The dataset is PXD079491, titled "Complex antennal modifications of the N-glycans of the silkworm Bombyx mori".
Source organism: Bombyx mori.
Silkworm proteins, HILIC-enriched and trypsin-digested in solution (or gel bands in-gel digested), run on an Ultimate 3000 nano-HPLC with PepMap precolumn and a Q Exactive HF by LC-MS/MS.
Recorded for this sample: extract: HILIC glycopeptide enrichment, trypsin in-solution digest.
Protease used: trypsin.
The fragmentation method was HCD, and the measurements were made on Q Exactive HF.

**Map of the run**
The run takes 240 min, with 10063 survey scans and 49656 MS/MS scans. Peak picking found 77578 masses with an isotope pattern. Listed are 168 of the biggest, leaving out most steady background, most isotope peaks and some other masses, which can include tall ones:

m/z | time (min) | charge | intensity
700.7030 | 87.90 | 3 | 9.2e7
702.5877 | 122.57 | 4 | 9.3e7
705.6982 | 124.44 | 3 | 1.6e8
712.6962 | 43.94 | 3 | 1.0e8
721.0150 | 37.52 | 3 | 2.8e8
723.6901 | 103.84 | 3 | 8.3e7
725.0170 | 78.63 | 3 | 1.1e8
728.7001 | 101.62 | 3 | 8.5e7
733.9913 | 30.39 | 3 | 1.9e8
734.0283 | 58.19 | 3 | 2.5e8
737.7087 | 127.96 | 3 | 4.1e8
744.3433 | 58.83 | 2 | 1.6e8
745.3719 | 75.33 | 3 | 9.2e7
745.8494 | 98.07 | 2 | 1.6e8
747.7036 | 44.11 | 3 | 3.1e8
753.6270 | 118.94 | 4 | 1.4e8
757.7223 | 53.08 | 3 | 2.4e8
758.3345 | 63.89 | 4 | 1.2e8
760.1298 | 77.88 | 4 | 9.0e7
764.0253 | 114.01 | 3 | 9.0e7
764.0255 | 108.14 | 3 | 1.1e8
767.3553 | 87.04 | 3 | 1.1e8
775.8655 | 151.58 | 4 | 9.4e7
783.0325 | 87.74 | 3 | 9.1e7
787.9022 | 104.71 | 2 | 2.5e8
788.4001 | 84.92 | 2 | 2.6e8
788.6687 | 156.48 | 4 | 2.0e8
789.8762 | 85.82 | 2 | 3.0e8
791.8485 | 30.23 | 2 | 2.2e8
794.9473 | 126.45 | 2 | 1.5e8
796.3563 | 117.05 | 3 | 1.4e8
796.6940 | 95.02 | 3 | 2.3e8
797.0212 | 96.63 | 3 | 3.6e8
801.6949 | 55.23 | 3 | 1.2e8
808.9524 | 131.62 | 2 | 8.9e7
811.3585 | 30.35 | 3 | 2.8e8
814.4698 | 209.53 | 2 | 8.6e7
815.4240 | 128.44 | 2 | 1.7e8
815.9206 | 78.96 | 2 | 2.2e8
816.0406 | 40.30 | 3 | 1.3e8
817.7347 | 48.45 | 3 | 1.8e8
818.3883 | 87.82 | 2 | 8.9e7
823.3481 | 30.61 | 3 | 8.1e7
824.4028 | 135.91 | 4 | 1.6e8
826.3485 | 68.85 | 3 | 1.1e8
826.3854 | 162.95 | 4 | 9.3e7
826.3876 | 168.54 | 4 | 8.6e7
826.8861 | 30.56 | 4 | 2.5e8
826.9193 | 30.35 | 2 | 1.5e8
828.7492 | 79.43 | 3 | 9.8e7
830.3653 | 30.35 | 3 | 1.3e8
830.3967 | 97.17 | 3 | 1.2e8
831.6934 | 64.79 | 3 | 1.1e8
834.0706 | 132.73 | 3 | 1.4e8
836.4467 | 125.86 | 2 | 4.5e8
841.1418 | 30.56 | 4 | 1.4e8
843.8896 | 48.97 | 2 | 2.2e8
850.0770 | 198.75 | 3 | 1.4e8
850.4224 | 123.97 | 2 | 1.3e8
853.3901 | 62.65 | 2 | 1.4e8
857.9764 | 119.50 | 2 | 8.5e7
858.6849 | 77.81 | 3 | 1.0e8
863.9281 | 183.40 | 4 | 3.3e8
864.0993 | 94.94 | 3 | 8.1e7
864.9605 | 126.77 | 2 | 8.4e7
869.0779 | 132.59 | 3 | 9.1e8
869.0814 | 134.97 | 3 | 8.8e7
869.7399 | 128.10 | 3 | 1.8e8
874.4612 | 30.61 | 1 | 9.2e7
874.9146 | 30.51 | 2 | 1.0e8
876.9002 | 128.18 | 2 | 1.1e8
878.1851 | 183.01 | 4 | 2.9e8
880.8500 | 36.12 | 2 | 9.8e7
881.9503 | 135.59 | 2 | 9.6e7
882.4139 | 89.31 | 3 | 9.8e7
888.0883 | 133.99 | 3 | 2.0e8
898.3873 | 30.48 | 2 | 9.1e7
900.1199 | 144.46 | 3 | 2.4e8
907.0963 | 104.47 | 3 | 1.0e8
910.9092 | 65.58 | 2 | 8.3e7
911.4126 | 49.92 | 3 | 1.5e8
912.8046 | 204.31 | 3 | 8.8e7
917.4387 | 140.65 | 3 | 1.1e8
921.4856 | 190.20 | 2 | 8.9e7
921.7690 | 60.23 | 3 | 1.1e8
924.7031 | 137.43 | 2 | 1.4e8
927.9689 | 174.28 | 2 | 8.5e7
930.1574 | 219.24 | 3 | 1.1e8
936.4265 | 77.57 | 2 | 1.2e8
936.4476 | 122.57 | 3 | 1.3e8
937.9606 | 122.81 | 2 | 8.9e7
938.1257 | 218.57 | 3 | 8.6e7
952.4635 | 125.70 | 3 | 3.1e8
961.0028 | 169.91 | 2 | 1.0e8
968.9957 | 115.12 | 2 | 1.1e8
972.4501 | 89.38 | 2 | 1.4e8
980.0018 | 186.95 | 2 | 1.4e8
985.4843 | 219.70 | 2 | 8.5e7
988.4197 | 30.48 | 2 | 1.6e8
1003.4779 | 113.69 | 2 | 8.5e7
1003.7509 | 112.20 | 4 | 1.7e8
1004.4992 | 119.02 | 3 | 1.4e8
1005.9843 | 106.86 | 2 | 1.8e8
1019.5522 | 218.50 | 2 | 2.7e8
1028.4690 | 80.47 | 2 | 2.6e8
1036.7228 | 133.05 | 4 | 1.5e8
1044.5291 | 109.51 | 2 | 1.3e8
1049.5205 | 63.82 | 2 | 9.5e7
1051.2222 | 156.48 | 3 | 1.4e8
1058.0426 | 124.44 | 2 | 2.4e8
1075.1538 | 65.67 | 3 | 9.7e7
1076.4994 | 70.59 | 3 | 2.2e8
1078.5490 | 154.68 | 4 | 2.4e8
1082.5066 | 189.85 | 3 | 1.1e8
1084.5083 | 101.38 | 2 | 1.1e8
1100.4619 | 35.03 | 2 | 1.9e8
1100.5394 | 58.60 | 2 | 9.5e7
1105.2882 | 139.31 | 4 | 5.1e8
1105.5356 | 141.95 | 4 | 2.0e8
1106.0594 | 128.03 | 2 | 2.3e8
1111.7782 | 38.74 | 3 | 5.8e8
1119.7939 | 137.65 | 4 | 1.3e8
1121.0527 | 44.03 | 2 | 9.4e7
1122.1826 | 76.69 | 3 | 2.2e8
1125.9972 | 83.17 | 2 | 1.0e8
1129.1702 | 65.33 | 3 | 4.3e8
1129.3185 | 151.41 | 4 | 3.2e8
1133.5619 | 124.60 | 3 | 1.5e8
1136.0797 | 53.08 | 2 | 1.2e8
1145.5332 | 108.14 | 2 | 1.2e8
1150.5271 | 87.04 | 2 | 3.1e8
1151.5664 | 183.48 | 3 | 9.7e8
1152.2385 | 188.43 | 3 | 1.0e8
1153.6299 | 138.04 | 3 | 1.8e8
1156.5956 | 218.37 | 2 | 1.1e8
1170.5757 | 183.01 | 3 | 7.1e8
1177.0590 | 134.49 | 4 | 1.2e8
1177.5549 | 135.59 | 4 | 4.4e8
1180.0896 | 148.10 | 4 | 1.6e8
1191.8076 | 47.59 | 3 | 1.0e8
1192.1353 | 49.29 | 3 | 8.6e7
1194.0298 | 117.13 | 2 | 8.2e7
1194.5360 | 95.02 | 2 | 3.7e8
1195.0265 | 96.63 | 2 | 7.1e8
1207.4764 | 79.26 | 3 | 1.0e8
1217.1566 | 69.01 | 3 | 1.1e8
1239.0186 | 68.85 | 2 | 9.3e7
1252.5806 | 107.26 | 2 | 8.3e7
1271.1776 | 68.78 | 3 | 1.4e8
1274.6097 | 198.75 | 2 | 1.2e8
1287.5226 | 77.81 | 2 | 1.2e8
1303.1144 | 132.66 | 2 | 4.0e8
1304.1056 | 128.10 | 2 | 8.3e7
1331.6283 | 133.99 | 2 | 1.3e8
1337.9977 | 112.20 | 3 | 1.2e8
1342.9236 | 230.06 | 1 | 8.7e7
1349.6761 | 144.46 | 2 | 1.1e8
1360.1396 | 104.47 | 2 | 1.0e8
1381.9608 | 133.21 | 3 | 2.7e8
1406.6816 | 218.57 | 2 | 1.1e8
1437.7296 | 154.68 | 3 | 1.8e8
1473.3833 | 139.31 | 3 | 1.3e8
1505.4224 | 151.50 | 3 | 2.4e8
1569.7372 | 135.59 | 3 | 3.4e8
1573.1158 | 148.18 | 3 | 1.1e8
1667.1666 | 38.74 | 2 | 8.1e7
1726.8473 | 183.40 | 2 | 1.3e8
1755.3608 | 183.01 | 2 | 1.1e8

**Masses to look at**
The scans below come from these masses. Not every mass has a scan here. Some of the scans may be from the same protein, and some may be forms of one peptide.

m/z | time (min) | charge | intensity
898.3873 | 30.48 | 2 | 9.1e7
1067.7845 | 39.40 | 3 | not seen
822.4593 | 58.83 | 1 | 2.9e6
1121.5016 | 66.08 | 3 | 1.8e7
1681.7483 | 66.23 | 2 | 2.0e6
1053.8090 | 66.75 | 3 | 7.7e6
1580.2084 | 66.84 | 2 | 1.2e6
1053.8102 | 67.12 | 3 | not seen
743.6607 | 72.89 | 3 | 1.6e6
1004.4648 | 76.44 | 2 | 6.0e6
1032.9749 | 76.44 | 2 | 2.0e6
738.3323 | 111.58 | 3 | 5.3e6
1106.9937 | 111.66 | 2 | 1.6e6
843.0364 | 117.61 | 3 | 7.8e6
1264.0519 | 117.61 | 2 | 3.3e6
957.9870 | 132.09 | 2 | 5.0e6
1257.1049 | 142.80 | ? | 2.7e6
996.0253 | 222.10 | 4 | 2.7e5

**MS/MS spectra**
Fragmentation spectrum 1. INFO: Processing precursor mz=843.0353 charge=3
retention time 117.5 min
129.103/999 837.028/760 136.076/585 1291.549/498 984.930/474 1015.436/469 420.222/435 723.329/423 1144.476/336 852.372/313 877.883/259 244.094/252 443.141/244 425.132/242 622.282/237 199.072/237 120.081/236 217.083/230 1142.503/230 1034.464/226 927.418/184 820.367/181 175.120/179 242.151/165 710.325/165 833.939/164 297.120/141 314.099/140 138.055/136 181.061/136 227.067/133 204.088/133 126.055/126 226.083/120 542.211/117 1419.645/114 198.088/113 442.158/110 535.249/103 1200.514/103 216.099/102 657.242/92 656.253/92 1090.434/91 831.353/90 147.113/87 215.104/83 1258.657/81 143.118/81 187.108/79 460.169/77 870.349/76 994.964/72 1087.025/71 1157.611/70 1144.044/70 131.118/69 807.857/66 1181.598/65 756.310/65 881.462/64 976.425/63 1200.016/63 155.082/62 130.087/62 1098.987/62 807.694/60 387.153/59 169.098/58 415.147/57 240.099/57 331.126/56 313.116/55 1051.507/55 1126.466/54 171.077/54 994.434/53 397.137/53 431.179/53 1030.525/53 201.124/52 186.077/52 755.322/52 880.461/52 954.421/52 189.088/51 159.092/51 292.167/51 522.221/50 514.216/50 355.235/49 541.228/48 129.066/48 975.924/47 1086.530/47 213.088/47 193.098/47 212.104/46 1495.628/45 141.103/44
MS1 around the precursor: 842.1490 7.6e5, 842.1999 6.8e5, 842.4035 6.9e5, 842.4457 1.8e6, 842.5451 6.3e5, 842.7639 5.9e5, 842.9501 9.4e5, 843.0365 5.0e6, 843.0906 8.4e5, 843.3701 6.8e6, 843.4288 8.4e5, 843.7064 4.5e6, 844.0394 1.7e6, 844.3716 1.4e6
Candidates:
- QDSEVDVDGYKFEYETSDGTSR	very high, 99%
Interpreted peaks: 837.028 (p-H2O+++), 136.076 (immonium Y), 1291.549 (y11), 984.930 (y17++), 1015.436 (y9), 420.222 (y4), 723.329 (y7), 1144.476 (y10), 852.372 (y8), 877.883 (y15++), 244.094 (b2), 443.141 (b4-NH3), 622.282 (y6), 199.072 (internal-SE-H2O), 120.081 (immonium F), 217.083 (internal-SE), 1142.503 (y20++), 1034.464 (y18++), 927.418 (y16++), 820.367 (y14++), 175.120 (y1), 710.325 (y12++), 314.099 (b3-NH3), 227.067 (b2-NH3), 226.083 (b2-H2O), 542.211 (b5-NH3), 1419.645 (y12), 442.158 (b4-H2O), 535.249 (y5), 1200.514 (y21++ M+1), 216.099 (a2), 657.242 (b6-NH3), 656.253 (b6-H2O), 1090.434 (b10-H2O), 215.104 (internal-VD), 187.108 (internal-VD-CO), 460.169 (b4), 870.349 (b8-H2O), 756.310 (b7-NH3), 976.425 (y17-NH3++), 1200.016 (y21++), 1098.987 (y19++), 387.153 (internal-DVDG), 331.126 (b3), 313.116 (b3-H2O), 1126.466 (y10-H2O), 171.077 (internal-TS-H2O), 431.179 (internal-DSEV), 755.322 (b7-H2O), 189.088 (internal-TS), 292.167 (internal-YK), 541.228 (b5-H2O), 975.924 (y17-H2O++), 1495.628 (b13-NH3)

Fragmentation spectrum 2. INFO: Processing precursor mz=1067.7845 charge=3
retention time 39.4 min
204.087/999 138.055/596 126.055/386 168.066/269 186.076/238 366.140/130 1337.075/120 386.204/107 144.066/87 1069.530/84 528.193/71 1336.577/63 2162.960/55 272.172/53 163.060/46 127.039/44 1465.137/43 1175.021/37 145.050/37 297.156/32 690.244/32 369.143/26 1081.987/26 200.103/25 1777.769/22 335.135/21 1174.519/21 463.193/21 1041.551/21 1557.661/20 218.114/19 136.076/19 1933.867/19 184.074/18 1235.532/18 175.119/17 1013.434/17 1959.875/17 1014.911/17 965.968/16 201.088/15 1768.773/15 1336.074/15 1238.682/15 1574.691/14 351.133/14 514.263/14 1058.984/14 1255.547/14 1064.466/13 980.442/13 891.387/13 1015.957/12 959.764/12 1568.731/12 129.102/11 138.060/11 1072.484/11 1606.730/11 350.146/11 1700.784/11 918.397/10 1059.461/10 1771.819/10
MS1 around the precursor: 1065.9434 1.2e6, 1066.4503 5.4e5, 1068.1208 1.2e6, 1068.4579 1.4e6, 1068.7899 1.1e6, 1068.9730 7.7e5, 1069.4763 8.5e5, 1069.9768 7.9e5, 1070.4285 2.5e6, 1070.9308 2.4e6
Candidates:
- NGYQPTEQNGTQQQPAQA with an N-glycan of about 1241 Da, composition not settled	high, 90%
Interpreted peaks: 204.087 (ox HexNAc), 138.055 (ox HexNAc fragment), 168.066 (ox HexNAc-2H2O), 186.076 (ox HexNAc-H2O), 366.140 (ox HexHexNAc), 386.204 (y4), 144.066 (ox HexNAc fragment), 528.193 (ox Hex2HexNAc), 2162.960 (Y1), 297.156 (internal-QPA), 1081.987 (Y1++), 200.103 (y2-H2O), 335.135 (b3), 463.193 (b4), 1557.661 (b14-NH3), 218.114 (y2), 136.076 (immonium Y), 1959.875 (Y0), 201.088 (y2-NH3), 1574.691 (b14), 514.263 (y5), 980.442 (Y0++), 918.397 (b8)

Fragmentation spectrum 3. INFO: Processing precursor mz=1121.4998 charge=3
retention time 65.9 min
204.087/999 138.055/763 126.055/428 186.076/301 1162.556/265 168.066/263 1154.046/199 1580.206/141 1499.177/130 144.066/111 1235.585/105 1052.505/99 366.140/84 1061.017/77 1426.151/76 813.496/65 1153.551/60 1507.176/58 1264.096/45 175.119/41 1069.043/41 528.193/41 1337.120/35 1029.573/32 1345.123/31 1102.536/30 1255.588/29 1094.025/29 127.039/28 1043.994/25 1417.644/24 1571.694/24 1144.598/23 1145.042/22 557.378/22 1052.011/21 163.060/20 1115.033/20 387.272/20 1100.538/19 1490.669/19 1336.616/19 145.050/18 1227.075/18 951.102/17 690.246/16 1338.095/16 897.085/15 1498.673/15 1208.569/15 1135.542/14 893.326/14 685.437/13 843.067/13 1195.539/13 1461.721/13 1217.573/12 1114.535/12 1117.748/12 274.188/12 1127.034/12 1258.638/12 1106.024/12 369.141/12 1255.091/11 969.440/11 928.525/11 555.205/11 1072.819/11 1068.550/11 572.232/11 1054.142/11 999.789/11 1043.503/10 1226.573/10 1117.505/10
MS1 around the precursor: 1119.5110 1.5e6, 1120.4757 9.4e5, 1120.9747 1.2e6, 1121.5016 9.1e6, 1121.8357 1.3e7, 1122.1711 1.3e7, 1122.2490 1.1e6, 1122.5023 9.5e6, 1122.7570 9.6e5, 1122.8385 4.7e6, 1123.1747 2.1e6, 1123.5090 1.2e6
Candidates:
- QEQGEYKN(+1241.45)DTDQQGLLVR	high, 90%
Interpreted peaks: 204.087 (ox HexNAc), 138.055 (ox HexNAc fragment), 186.076 (ox HexNAc-H2O), 1162.556 (Y1++), 168.066 (ox HexNAc-2H2O), 144.066 (ox HexNAc fragment), 1235.585 (Y1+Fuc++), 366.140 (ox HexHexNAc), 1061.017 (Y0++), 1426.151 (Y4++), 813.496 (y7), 1507.176 (Y5++), 1264.096 (Y2++), 175.119 (y1), 528.193 (ox Hex2HexNAc), 1337.120 (Y2+Fuc++), 1029.573 (y9), 1345.123 (Y3++), 1144.598 (y10), 557.378 (y5), 387.272 (y3), 951.102 (Y4+++), 897.085 (Y3+++), 685.437 (y6), 843.067 (Y2+++), 274.188 (y2), 1258.638 (y11), 369.141 (b3-NH3), 928.525 (y8), 555.205 (b5-NH3), 572.232 (b5)

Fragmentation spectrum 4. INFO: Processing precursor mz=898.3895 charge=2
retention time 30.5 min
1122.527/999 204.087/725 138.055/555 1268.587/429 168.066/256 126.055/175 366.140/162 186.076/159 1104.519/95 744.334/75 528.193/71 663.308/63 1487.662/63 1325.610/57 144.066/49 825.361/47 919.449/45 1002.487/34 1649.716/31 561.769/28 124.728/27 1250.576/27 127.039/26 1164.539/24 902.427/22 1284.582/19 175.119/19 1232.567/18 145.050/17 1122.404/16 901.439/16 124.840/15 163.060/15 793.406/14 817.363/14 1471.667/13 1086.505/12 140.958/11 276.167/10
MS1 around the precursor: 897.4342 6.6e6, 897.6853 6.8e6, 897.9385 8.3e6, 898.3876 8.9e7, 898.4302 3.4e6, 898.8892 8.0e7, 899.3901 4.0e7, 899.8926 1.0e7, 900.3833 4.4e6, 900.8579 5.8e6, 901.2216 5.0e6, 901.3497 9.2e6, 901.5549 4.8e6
Candidates:
- EAESN(+876.32)LTR	high, 90%
Interpreted peaks: 1122.527 (Y1), 204.087 (ox HexNAc), 138.055 (ox HexNAc fragment), 1268.587 (Y1+Fuc), 168.066 (ox HexNAc-2H2O), 366.140 (ox HexHexNAc), 186.076 (ox HexNAc-H2O), 744.334 (Y3++), 528.193 (ox Hex2HexNAc), 663.308 (Y2++), 1487.662 (Y3), 1325.610 (Y2), 144.066 (ox HexNAc fragment), 825.361 (Y4++), 919.449 (Y0), 1649.716 (Y4), 561.769 (Y1++), 175.119 (y1), 1471.667 (Y2+Fuc), 276.167 (y2)

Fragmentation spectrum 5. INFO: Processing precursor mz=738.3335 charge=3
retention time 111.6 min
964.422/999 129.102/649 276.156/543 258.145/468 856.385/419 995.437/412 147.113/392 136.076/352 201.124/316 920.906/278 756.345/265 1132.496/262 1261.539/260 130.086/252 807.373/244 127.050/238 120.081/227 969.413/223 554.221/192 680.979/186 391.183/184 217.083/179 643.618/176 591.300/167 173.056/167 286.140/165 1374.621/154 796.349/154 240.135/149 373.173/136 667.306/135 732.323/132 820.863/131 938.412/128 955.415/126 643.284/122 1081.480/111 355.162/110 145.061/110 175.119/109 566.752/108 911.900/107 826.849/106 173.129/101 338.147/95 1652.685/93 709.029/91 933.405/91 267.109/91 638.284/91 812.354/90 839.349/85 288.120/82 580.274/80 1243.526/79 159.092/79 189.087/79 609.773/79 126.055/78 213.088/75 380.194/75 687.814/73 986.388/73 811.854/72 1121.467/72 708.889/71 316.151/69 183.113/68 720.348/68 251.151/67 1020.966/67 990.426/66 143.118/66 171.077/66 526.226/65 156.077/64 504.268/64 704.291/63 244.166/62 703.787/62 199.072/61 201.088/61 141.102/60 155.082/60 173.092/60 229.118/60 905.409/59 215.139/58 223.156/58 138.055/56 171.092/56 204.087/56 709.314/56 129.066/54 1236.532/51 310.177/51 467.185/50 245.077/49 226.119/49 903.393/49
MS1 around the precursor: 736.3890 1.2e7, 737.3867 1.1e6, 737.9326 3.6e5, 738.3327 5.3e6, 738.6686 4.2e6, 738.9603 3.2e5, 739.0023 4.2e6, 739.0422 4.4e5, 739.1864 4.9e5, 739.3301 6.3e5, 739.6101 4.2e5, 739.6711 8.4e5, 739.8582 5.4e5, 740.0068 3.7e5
Candidates:
- GDISEAEHIEHGMSESLDEK	very high, 99%
Interpreted peaks: 964.422 (y17++), 129.102 (y1-H2O), 276.156 (y2), 258.145 (a3), 856.385 (y15++), 995.437 (y9), 147.113 (y1), 201.124 (internal-IS), 920.906 (y16++), 756.345 (y13++), 1132.496 (y10), 1261.539 (y11), 130.086 (y1-NH3), 807.373 (y7), 969.413 (b18++), 680.979 (y18+++), 391.183 (y3), 217.083 (internal-SE), 643.618 (y17+++ M+1), 591.300 (y5), 173.056 (b2), 286.140 (b3), 1374.621 (y12), 373.173 (b4), 732.323 (p-H2O+++), 820.863 (y14++), 938.412 (y8), 955.415 (y17-H2O++), 643.284 (y17+++), 1081.480 (b10), 355.162 (b4-H2O), 145.061 (a2), 566.752 (y10++), 911.900 (b17++), 173.129 (internal-IS-CO), 338.147 (internal-AEH), 267.109 (internal-EH), 638.284 (b12++), 812.354 (y14-NH3++), 839.349 (b8), 288.120 (internal-SEA), 1243.526 (y11-H2O), 189.087 (internal-SE-CO), 609.773 (b11++), 380.194 (internal-EHI), 687.814 (y12++), 316.151 (internal-DIS), 183.113 (internal-IS-H2O), 720.348 (y6), 251.151 (internal-HI), 1020.966 (y18++), 504.268 (y4), 199.072 (internal-SE-H2O), 201.088 (internal-EA), 173.092 (internal-EA-CO), 229.118 (internal-DI), 223.156 (internal-HI-CO), 245.077 (internal-DE)

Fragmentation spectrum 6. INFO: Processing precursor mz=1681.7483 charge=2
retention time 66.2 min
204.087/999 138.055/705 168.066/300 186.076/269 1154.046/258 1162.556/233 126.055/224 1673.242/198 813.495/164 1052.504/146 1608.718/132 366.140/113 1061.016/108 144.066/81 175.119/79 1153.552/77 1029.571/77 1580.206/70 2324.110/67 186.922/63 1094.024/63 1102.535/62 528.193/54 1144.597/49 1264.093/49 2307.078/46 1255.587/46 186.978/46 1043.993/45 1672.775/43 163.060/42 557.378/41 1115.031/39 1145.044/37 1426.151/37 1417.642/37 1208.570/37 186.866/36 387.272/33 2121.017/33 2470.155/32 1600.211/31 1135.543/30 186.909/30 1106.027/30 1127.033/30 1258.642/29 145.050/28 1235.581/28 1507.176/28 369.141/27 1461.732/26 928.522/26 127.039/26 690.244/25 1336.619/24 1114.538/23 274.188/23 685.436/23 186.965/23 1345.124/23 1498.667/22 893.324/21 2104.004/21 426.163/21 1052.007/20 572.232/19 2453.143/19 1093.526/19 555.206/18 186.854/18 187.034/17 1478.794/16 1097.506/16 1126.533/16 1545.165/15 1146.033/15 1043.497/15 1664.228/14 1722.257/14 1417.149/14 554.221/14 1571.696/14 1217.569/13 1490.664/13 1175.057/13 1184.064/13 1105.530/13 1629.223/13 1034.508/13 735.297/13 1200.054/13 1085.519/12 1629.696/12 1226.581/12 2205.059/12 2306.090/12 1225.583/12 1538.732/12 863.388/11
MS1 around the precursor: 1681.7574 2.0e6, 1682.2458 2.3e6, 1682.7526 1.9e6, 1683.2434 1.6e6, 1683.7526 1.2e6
Candidates:
- QEQGEYKN(+1241.45)DTDQQGLLVR	high, 90%
Interpreted peaks: 204.087 (ox HexNAc), 138.055 (ox HexNAc fragment), 168.066 (ox HexNAc-2H2O), 186.076 (ox HexNAc-H2O), 1162.556 (Y1++), 813.495 (y7), 366.140 (ox HexHexNAc), 1061.016 (Y0++), 144.066 (ox HexNAc fragment), 175.119 (y1), 1029.571 (y9), 2324.110 (Y1), 528.193 (ox Hex2HexNAc), 1144.597 (y10), 1264.093 (Y2++), 557.378 (y5), 1426.151 (Y4++), 387.272 (y3), 2121.017 (Y0), 2470.155 (Y1+Fuc), 1258.642 (y11), 1235.581 (Y1+Fuc++), 1507.176 (Y5++), 369.141 (b3-NH3), 928.522 (y8), 274.188 (y2), 685.436 (y6), 1345.124 (Y3++), 426.163 (b4-NH3), 572.232 (b5), 555.206 (b5-NH3), 554.221 (b5-H2O), 735.297 (b6), 863.388 (b7)

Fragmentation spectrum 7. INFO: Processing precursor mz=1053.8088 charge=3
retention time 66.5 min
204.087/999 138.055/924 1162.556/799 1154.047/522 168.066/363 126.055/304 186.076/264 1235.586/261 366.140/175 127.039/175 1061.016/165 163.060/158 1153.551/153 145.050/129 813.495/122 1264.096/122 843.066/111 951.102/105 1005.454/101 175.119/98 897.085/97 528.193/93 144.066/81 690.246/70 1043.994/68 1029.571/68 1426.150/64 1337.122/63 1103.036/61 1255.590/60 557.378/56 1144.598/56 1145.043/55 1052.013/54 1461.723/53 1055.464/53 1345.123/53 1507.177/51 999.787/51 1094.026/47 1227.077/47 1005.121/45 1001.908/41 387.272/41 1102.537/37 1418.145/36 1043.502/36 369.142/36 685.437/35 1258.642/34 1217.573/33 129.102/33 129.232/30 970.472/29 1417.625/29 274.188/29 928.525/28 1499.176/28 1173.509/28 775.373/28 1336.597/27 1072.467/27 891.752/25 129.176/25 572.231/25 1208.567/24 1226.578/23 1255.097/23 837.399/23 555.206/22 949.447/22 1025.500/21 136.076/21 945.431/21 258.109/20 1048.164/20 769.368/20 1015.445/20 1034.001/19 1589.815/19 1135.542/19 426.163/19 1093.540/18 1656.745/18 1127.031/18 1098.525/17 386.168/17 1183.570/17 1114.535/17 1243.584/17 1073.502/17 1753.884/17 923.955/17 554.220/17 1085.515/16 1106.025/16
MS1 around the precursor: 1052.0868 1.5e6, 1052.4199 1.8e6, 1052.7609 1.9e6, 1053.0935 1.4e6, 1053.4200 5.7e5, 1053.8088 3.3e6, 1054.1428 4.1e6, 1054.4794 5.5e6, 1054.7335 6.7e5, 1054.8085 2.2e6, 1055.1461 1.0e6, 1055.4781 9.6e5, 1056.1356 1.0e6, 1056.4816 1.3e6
Candidates:
- QEQGEYKN(+1038.38)DTDQQGLLVR	high, 90%
Interpreted peaks: 204.087 (ox HexNAc), 138.055 (ox HexNAc fragment), 1162.556 (Y1++), 168.066 (ox HexNAc-2H2O), 186.076 (ox HexNAc-H2O), 1235.586 (Y1+Fuc++), 366.140 (ox HexHexNAc), 1061.016 (Y0++), 813.495 (y7), 1264.096 (Y2++), 843.066 (Y2+++), 951.102 (Y4+++), 1005.454 (Y5+++ M+1), 175.119 (y1), 897.085 (Y3+++), 528.193 (ox Hex2HexNAc), 144.066 (ox HexNAc fragment), 1029.571 (y9), 1426.150 (Y4++), 1337.122 (Y2+Fuc++), 557.378 (y5), 1144.598 (y10), 1345.123 (Y3++), 1507.177 (Y5++), 1005.121 (Y5+++), 387.272 (y3), 369.142 (b3-NH3), 685.437 (y6), 1258.642 (y11), 274.188 (y2), 928.525 (y8), 775.373 (Y1+++), 891.752 (Y2+Fuc+++), 572.231 (b5), 555.206 (b5-NH3), 136.076 (immonium Y), 258.109 (b2), 426.163 (b4-NH3), 386.168 (b3), 923.955 (y16-NH3++), 554.220 (b5-H2O)

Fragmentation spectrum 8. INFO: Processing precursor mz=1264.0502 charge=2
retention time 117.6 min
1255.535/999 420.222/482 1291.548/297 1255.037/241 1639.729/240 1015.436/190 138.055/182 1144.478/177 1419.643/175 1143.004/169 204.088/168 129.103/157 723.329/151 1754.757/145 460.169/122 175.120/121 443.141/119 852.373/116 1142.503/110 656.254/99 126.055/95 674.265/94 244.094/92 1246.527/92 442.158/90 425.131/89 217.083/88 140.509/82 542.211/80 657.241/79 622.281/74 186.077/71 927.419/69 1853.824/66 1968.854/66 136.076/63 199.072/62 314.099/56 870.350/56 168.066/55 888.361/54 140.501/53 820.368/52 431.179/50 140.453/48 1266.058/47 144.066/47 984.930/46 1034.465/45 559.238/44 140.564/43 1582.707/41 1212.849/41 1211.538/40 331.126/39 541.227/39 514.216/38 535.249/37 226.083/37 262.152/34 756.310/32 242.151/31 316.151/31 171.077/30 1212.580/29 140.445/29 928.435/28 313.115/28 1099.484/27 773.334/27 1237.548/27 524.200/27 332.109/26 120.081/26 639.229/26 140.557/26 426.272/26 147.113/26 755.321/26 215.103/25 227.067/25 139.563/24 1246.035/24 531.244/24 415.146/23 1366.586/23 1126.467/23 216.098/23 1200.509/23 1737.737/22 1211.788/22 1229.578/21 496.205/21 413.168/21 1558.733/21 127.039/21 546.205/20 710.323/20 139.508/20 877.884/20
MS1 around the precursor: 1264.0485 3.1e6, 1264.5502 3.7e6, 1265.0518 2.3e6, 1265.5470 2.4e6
Same neutral mass as scan 1, at another charge and at about the same time. Shared peaks include that scan's y12, y12++, y14++, y15++, y16++, y17++, y18++ and y20++.
Candidates:
- QDSEVDVDGYKFEYETSDGTSR	very high, 99%
Interpreted peaks: 1255.535 (p-NH3++), 420.222 (y4), 1291.548 (y11), 1255.037 (p-H2O++), 1639.729 (y14), 1015.436 (y9), 1144.478 (y10), 1419.643 (y12), 1143.004 (y20++ M+1), 723.329 (y7), 1754.757 (y15), 460.169 (b4), 175.120 (y1), 443.141 (b4-NH3), 852.373 (y8), 1142.503 (y20++), 656.254 (b6-H2O), 674.265 (b6), 244.094 (b2), 442.158 (b4-H2O), 217.083 (internal-SE), 542.211 (b5-NH3), 657.241 (b6-NH3), 622.281 (y6), 927.419 (y16++), 1853.824 (y16), 1968.854 (y17), 136.076 (immonium Y), 199.072 (internal-SE-H2O), 314.099 (b3-NH3), 870.350 (b8-H2O), 888.361 (b8), 820.368 (y14++), 431.179 (internal-DSEV), 984.930 (y17++), 1034.465 (y18++), 559.238 (b5), 1582.707 (y13), 331.126 (b3), 541.227 (b5-H2O), 535.249 (y5), 226.083 (b2-H2O), 262.152 (y2), 756.310 (b7-NH3), 316.151 (internal-SEV), 313.115 (b3-H2O), 773.334 (b7), 332.109 (internal-DSE), 120.081 (immonium F), 755.321 (b7-H2O), 215.103 (internal-VD), 227.067 (b2-NH3), 531.244 (a5), 1366.586 (b12-NH3), 1126.467 (y10-H2O), 216.098 (a2), 1737.737 (y15-NH3), 710.323 (y12++), 877.884 (y15++)

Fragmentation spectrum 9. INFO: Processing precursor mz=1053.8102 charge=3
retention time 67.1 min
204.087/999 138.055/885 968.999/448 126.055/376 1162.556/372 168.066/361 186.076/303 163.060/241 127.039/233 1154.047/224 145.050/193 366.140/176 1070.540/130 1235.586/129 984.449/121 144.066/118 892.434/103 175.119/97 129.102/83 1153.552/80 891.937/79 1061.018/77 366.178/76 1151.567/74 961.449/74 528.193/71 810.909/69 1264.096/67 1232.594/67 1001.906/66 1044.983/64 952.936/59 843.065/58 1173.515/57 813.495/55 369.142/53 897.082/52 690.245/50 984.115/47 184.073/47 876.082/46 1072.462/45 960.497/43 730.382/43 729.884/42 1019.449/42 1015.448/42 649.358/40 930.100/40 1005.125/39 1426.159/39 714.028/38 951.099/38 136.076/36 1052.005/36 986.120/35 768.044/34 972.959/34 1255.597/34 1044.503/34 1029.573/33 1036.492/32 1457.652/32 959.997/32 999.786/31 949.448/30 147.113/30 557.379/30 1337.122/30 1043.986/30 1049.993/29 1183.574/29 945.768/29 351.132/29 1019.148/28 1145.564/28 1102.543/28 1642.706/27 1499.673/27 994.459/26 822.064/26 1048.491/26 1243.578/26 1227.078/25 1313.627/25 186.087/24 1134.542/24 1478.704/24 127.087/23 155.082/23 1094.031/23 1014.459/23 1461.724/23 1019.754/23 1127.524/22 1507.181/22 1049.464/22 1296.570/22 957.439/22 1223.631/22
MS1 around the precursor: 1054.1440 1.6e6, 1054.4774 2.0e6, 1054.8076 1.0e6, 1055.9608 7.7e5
Candidates:
- QEQGEYKN(+1038.38)DTDQQGLLVR	high, 90%
Interpreted peaks: 204.087 (ox HexNAc), 138.055 (ox HexNAc fragment), 1162.556 (Y1++), 168.066 (ox HexNAc-2H2O), 186.076 (ox HexNAc-H2O), 366.140 (ox HexHexNAc), 1235.586 (Y1+Fuc++), 144.066 (ox HexNAc fragment), 175.119 (y1), 1061.018 (Y0++), 528.193 (ox Hex2HexNAc), 1264.096 (Y2++), 843.065 (Y2+++), 813.495 (y7), 369.142 (b3-NH3), 897.082 (Y3+++), 1005.125 (Y5+++), 1426.159 (Y4++), 951.099 (Y4+++), 136.076 (immonium Y), 1029.573 (y9), 557.379 (y5), 1337.122 (Y2+Fuc++), 186.087 (internal-QG), 1507.181 (Y5++)

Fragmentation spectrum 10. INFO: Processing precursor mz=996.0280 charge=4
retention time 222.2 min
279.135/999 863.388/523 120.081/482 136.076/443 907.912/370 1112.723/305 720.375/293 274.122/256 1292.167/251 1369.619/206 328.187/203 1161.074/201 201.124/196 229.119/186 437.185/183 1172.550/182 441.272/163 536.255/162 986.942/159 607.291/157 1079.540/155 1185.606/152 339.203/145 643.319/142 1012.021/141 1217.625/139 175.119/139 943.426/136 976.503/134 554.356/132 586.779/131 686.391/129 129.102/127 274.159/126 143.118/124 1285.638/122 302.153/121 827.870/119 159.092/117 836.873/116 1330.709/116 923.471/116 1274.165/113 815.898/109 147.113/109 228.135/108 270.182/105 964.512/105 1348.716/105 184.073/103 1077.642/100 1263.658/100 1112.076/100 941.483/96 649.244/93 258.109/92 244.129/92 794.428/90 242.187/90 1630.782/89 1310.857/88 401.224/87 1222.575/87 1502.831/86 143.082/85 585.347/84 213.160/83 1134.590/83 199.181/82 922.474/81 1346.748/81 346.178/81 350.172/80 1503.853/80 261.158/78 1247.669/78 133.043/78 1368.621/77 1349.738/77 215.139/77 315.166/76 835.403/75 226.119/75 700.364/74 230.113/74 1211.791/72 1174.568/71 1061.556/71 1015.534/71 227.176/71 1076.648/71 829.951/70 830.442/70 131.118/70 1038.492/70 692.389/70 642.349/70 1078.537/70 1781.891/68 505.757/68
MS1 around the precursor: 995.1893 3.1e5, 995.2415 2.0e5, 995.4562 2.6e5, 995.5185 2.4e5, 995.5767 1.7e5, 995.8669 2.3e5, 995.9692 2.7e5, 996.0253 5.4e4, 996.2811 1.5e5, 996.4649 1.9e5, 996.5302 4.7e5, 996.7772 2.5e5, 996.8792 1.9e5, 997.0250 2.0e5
Candidates:
- SIGHFATNIC(+57.02)AIIGGVFTVAGIFDALLYHSINAFENK	high, 90%
Interpreted peaks: 120.081 (immonium F), 136.076 (immonium Y), 1292.167 (y24++), 201.124 (b2), 1172.550 (b11), 1185.606 (y21++), 643.319 (b12++), 1012.021 (y18++), 976.503 (y17++), 586.779 (b11++), 129.102 (y1-H2O), 1285.638 (b12), 923.471 (b9-H2O), 147.113 (y1), 228.135 (internal-IGG), 1348.716 (y25++), 1263.658 (y23++), 1112.076 (y20++), 941.483 (b9), 244.129 (y2-NH3), 1222.575 (y10), 922.474 (y8), 261.158 (y2), 133.043 (immonium C(cam)), 315.166 (internal-SIN), 1061.556 (y19++), 1015.534 (b20++), 1781.891 (y15)

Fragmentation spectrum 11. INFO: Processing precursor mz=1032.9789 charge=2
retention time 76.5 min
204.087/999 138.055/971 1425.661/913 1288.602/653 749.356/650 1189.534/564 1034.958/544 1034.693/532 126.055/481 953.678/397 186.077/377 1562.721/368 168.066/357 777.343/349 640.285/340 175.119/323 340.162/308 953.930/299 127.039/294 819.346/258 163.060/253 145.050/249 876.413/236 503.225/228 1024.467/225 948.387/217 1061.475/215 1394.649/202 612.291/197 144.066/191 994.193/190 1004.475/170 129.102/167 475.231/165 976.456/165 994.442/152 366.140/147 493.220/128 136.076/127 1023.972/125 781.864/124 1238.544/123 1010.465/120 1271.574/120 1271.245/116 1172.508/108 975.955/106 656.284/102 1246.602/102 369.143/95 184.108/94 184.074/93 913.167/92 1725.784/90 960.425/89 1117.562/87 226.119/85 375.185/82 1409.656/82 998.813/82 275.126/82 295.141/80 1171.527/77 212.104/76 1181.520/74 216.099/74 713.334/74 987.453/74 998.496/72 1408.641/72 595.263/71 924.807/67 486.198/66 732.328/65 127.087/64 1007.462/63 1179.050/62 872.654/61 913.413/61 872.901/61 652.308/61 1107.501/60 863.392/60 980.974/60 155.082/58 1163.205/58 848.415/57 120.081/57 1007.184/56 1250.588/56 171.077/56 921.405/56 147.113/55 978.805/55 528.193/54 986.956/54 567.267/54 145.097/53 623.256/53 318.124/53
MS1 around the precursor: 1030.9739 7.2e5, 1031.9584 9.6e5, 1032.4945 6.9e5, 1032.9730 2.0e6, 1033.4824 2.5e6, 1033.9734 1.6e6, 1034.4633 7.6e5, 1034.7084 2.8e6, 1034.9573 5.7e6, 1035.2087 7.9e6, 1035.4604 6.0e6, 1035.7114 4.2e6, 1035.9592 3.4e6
Candidates:
- (+57.02)-GPQYHHVQIEYYGTC(+57.02)R	moderate, 75%
Interpreted peaks: 1425.661 (y11), 1288.602 (y10), 1189.534 (y9), 1562.721 (y12), 777.343 (b6), 640.285 (b5), 175.119 (y1), 340.162 (b3), 819.346 (y6), 876.413 (b7), 503.225 (b4), 1024.467 (p-NH3++), 948.387 (y7), 1061.475 (y8), 612.291 (a5), 1004.475 (b8), 475.231 (a4), 976.456 (y15++ M+1), 493.220 (y4), 136.076 (immonium Y), 1023.972 (p-H2O++), 781.864 (y12++), 1271.574 (y10-NH3), 1172.508 (y9-NH3), 975.955 (y15++), 656.284 (y5), 1246.602 (b10), 184.108 (a2), 1725.784 (y13), 1117.562 (b9), 226.119 (internal-PQ), 1409.656 (b11), 275.126 (internal-HH), 1171.527 (y9-H2O), 212.104 (b2), 713.334 (y11++), 987.453 (b8-NH3), 1408.641 (y11-NH3), 486.198 (b4-NH3), 863.392 (y13++), 848.415 (a7), 623.256 (b5-NH3), 318.124 (y2-NH3)

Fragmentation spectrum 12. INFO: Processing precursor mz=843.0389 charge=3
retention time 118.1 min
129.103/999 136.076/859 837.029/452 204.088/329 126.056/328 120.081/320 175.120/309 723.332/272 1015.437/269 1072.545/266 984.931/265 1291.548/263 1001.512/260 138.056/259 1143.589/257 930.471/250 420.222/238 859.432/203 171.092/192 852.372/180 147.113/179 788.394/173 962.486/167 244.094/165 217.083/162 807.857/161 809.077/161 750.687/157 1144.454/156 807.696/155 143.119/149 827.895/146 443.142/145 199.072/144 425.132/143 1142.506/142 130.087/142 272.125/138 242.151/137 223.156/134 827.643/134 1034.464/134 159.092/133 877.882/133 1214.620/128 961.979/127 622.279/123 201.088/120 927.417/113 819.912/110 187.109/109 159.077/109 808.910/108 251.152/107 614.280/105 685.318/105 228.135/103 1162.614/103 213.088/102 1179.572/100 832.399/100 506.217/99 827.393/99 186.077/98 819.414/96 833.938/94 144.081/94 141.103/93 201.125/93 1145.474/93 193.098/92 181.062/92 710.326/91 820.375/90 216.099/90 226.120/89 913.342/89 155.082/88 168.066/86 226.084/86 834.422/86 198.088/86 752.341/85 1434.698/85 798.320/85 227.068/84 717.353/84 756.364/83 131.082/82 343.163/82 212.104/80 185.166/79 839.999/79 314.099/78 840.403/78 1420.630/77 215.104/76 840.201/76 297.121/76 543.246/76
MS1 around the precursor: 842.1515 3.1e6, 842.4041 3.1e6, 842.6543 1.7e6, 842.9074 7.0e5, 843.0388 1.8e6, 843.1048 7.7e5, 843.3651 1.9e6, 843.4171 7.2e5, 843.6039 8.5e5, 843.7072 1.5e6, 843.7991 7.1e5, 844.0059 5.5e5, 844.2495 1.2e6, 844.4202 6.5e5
Same neutral mass as scan 8, at another charge and at about the same time. Shared peaks include scan 8's y11, y12++, y14++, y15++, y16++, y17++, y18++ and y20++.
Candidates:
- QDSEVDVDGYKFEYETSDGTSR	very high, 99%
Interpreted peaks: 136.076 (immonium Y), 837.029 (p-H2O+++), 120.081 (immonium F), 175.120 (y1), 723.332 (y7), 1015.437 (y9), 984.931 (y17++), 1291.548 (y11), 420.222 (y4), 852.372 (y8), 244.094 (b2), 443.142 (b4-NH3), 1142.506 (y20++), 272.125 (internal-VDG), 1034.464 (y18++), 877.882 (y15++), 622.279 (y6), 927.417 (y16++), 710.326 (y12++), 820.375 (y14++), 216.099 (a2), 226.084 (b2-H2O), 227.068 (b2-NH3), 314.099 (b3-NH3)

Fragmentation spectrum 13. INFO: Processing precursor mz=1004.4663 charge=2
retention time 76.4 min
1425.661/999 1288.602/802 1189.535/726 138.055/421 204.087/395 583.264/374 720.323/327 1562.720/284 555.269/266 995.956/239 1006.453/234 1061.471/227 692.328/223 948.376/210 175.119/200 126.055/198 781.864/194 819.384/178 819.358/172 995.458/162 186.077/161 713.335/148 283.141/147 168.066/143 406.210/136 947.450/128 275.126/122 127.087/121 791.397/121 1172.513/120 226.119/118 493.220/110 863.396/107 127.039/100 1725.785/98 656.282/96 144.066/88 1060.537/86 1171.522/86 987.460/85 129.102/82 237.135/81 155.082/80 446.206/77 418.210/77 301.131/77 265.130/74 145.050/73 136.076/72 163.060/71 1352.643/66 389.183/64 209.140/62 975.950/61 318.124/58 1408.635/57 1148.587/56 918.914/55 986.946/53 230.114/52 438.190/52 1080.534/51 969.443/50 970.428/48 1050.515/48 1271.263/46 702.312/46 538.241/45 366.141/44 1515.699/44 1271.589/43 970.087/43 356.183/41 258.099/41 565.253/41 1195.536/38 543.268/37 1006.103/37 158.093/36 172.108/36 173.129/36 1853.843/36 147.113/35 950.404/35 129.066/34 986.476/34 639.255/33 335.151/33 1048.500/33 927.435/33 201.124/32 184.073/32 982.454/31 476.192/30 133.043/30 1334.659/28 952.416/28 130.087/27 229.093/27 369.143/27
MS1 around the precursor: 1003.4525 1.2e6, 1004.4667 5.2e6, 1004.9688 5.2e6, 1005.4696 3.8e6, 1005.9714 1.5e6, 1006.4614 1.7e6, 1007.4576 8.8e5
Candidates:
- GPQYHHVQIEYYGTC(+57.02)R	very high, 99%
Interpreted peaks: 1425.661 (y11), 1288.602 (y10), 1189.535 (y9), 583.264 (b5), 720.323 (b6), 1562.720 (y12), 555.269 (a5), 995.956 (p-NH3++), 1061.471 (y8), 692.328 (a6), 175.119 (y1), 781.864 (y12++), 819.384 (b7), 995.458 (p-H2O++), 713.335 (y11++), 283.141 (b3), 947.450 (b8), 275.126 (internal-HH), 127.087 (a2), 791.397 (a7), 1172.513 (y9-NH3), 226.119 (internal-PQ), 493.220 (y4), 863.396 (y13++), 1725.785 (y13), 656.282 (y5), 1060.537 (b9), 1171.522 (y9-H2O), 237.135 (internal-HV), 155.082 (b2), 446.206 (b4), 418.210 (a4), 301.131 (internal-YH), 265.130 (b3-H2O), 136.076 (immonium Y), 1352.643 (b11), 389.183 (internal-PQY), 209.140 (internal-HV-CO), 975.950 (y15++), 318.124 (y2-NH3), 1408.635 (y11-NH3), 918.914 (y14-NH3++), 438.190 (internal-YHH), 702.312 (b6-H2O), 1515.699 (b12), 565.253 (b5-H2O), 158.093 (y1-NH3), 1853.843 (y14), 639.255 (y5-NH3), 335.151 (y2), 476.192 (y4-NH3), 133.043 (immonium C(cam))

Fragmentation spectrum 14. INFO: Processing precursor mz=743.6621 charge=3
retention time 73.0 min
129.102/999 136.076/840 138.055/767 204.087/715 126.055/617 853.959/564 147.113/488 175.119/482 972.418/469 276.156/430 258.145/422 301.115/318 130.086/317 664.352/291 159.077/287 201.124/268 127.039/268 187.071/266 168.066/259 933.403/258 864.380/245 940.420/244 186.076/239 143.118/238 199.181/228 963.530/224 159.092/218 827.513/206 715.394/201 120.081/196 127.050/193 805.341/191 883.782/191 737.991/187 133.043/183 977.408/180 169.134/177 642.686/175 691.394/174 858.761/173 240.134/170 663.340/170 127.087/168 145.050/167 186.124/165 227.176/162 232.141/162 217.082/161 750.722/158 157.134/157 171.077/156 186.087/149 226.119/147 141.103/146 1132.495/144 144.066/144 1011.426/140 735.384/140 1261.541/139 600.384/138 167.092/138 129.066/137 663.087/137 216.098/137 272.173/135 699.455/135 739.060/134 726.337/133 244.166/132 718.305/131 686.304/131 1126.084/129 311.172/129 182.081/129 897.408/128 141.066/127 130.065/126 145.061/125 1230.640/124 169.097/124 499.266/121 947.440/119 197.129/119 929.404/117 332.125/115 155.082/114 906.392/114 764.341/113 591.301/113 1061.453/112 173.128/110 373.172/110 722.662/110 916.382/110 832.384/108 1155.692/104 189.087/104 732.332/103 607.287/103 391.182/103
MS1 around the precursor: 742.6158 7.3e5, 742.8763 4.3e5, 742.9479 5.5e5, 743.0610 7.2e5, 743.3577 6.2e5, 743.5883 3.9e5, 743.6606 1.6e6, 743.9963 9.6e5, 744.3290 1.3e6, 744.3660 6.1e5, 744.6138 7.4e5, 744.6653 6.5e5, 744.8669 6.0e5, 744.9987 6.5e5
Relative to scan 5, this peptide measures about 15.99 Da heavier. Shared peaks include scan 5's b4, y1, y2, y3 and y5. Moved by the same mass, divided by the ion's charge: that scan's b18++ to 977.408, y9 to 1011.426, y13++ to 764.341, y15++ to 864.380, y17++ to 972.418.
Candidates:
- GDISEAEHIEHGM(+15.99)SESLDEK	high, 90%
Interpreted peaks: 129.102 (y1-H2O), 147.113 (y1), 972.418 (y17++), 276.156 (y2), 258.145 (a3), 130.086 (y1-NH3), 864.380 (y15++), 940.420 (y17-CH4SO++), 737.991 (p-NH3+++), 977.408 (b18++), 1011.426 (y9), 145.061 (a2), 764.341 (y13++), 591.301 (y5), 373.172 (b4), 832.384 (y15-CH4SO++), 391.182 (y3)

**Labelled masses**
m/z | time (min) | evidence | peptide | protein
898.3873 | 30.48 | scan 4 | EAESN(+876.32)LTR | Secreted protein acidic and rich in cysteine (Q1HPY3)
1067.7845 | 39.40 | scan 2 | NGYQPTEQNGTQQQPAQA with an N-glycan of about 1241 Da, composition not settled | BmorCPR24
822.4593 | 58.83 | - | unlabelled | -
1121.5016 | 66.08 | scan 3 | QEQGEYKN(+1241.45)DTDQQGLLVR | BmorCPR24
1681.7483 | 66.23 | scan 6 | QEQGEYKN(+1241.45)DTDQQGLLVR | BmorCPR24
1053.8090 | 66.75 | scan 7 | QEQGEYKN(+1038.38)DTDQQGLLVR | BmorCPR24
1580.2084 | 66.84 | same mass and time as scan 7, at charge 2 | QEQGEYKN(+1038.38)DTDQQGLLVR | BmorCPR24
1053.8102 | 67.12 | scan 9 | QEQGEYKN(+1038.38)DTDQQGLLVR | BmorCPR24
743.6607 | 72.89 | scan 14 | GDISEAEHIEHGM(+15.99)SESLDEK | Secreted protein acidic and rich in cysteine (Q1HPY3)
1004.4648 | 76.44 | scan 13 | GPQYHHVQIEYYGTC(+57.02)R | Secreted protein acidic and rich in cysteine (Q1HPY3)
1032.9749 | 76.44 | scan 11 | (+57.02)-GPQYHHVQIEYYGTC(+57.02)R (uncertain) | Secreted protein acidic and rich in cysteine (Q1HPY3), if the peptide is right
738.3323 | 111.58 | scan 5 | GDISEAEHIEHGMSESLDEK | Secreted protein acidic and rich in cysteine (Q1HPY3)
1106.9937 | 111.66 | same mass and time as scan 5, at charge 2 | GDISEAEHIEHGMSESLDEK | Secreted protein acidic and rich in cysteine (Q1HPY3)
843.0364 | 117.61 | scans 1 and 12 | QDSEVDVDGYKFEYETSDGTSR | BmorCPR24
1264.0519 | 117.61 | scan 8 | QDSEVDVDGYKFEYETSDGTSR | BmorCPR24
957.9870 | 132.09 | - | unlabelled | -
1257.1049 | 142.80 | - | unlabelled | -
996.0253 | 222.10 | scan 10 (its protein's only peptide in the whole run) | SIGHFATNIC(+57.02)AIIGGVFTVAGIFDALLYHSINAFENK | Endoplasmic reticulum-Golgi intermediate compartment protein 3 (A0A8R2AP00) (rests on one peptide)

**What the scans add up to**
- Scans 1, 2, 3, 6, 7, 8, 9 and 12: 3 peptides of Putative cuticle protein (BmorCPR24, C0H6L5). These scans cover residues 37-76 and 98-115 of its 115 residues.
- Scans 4, 5, 13 and 14: 3 peptides of Secreted protein acidic and rich in cysteine (732958, Q1HPY3). These scans cover residues 45-64, 164-179 and 223-230 of its 317 residues. Scan 11 may belong here too.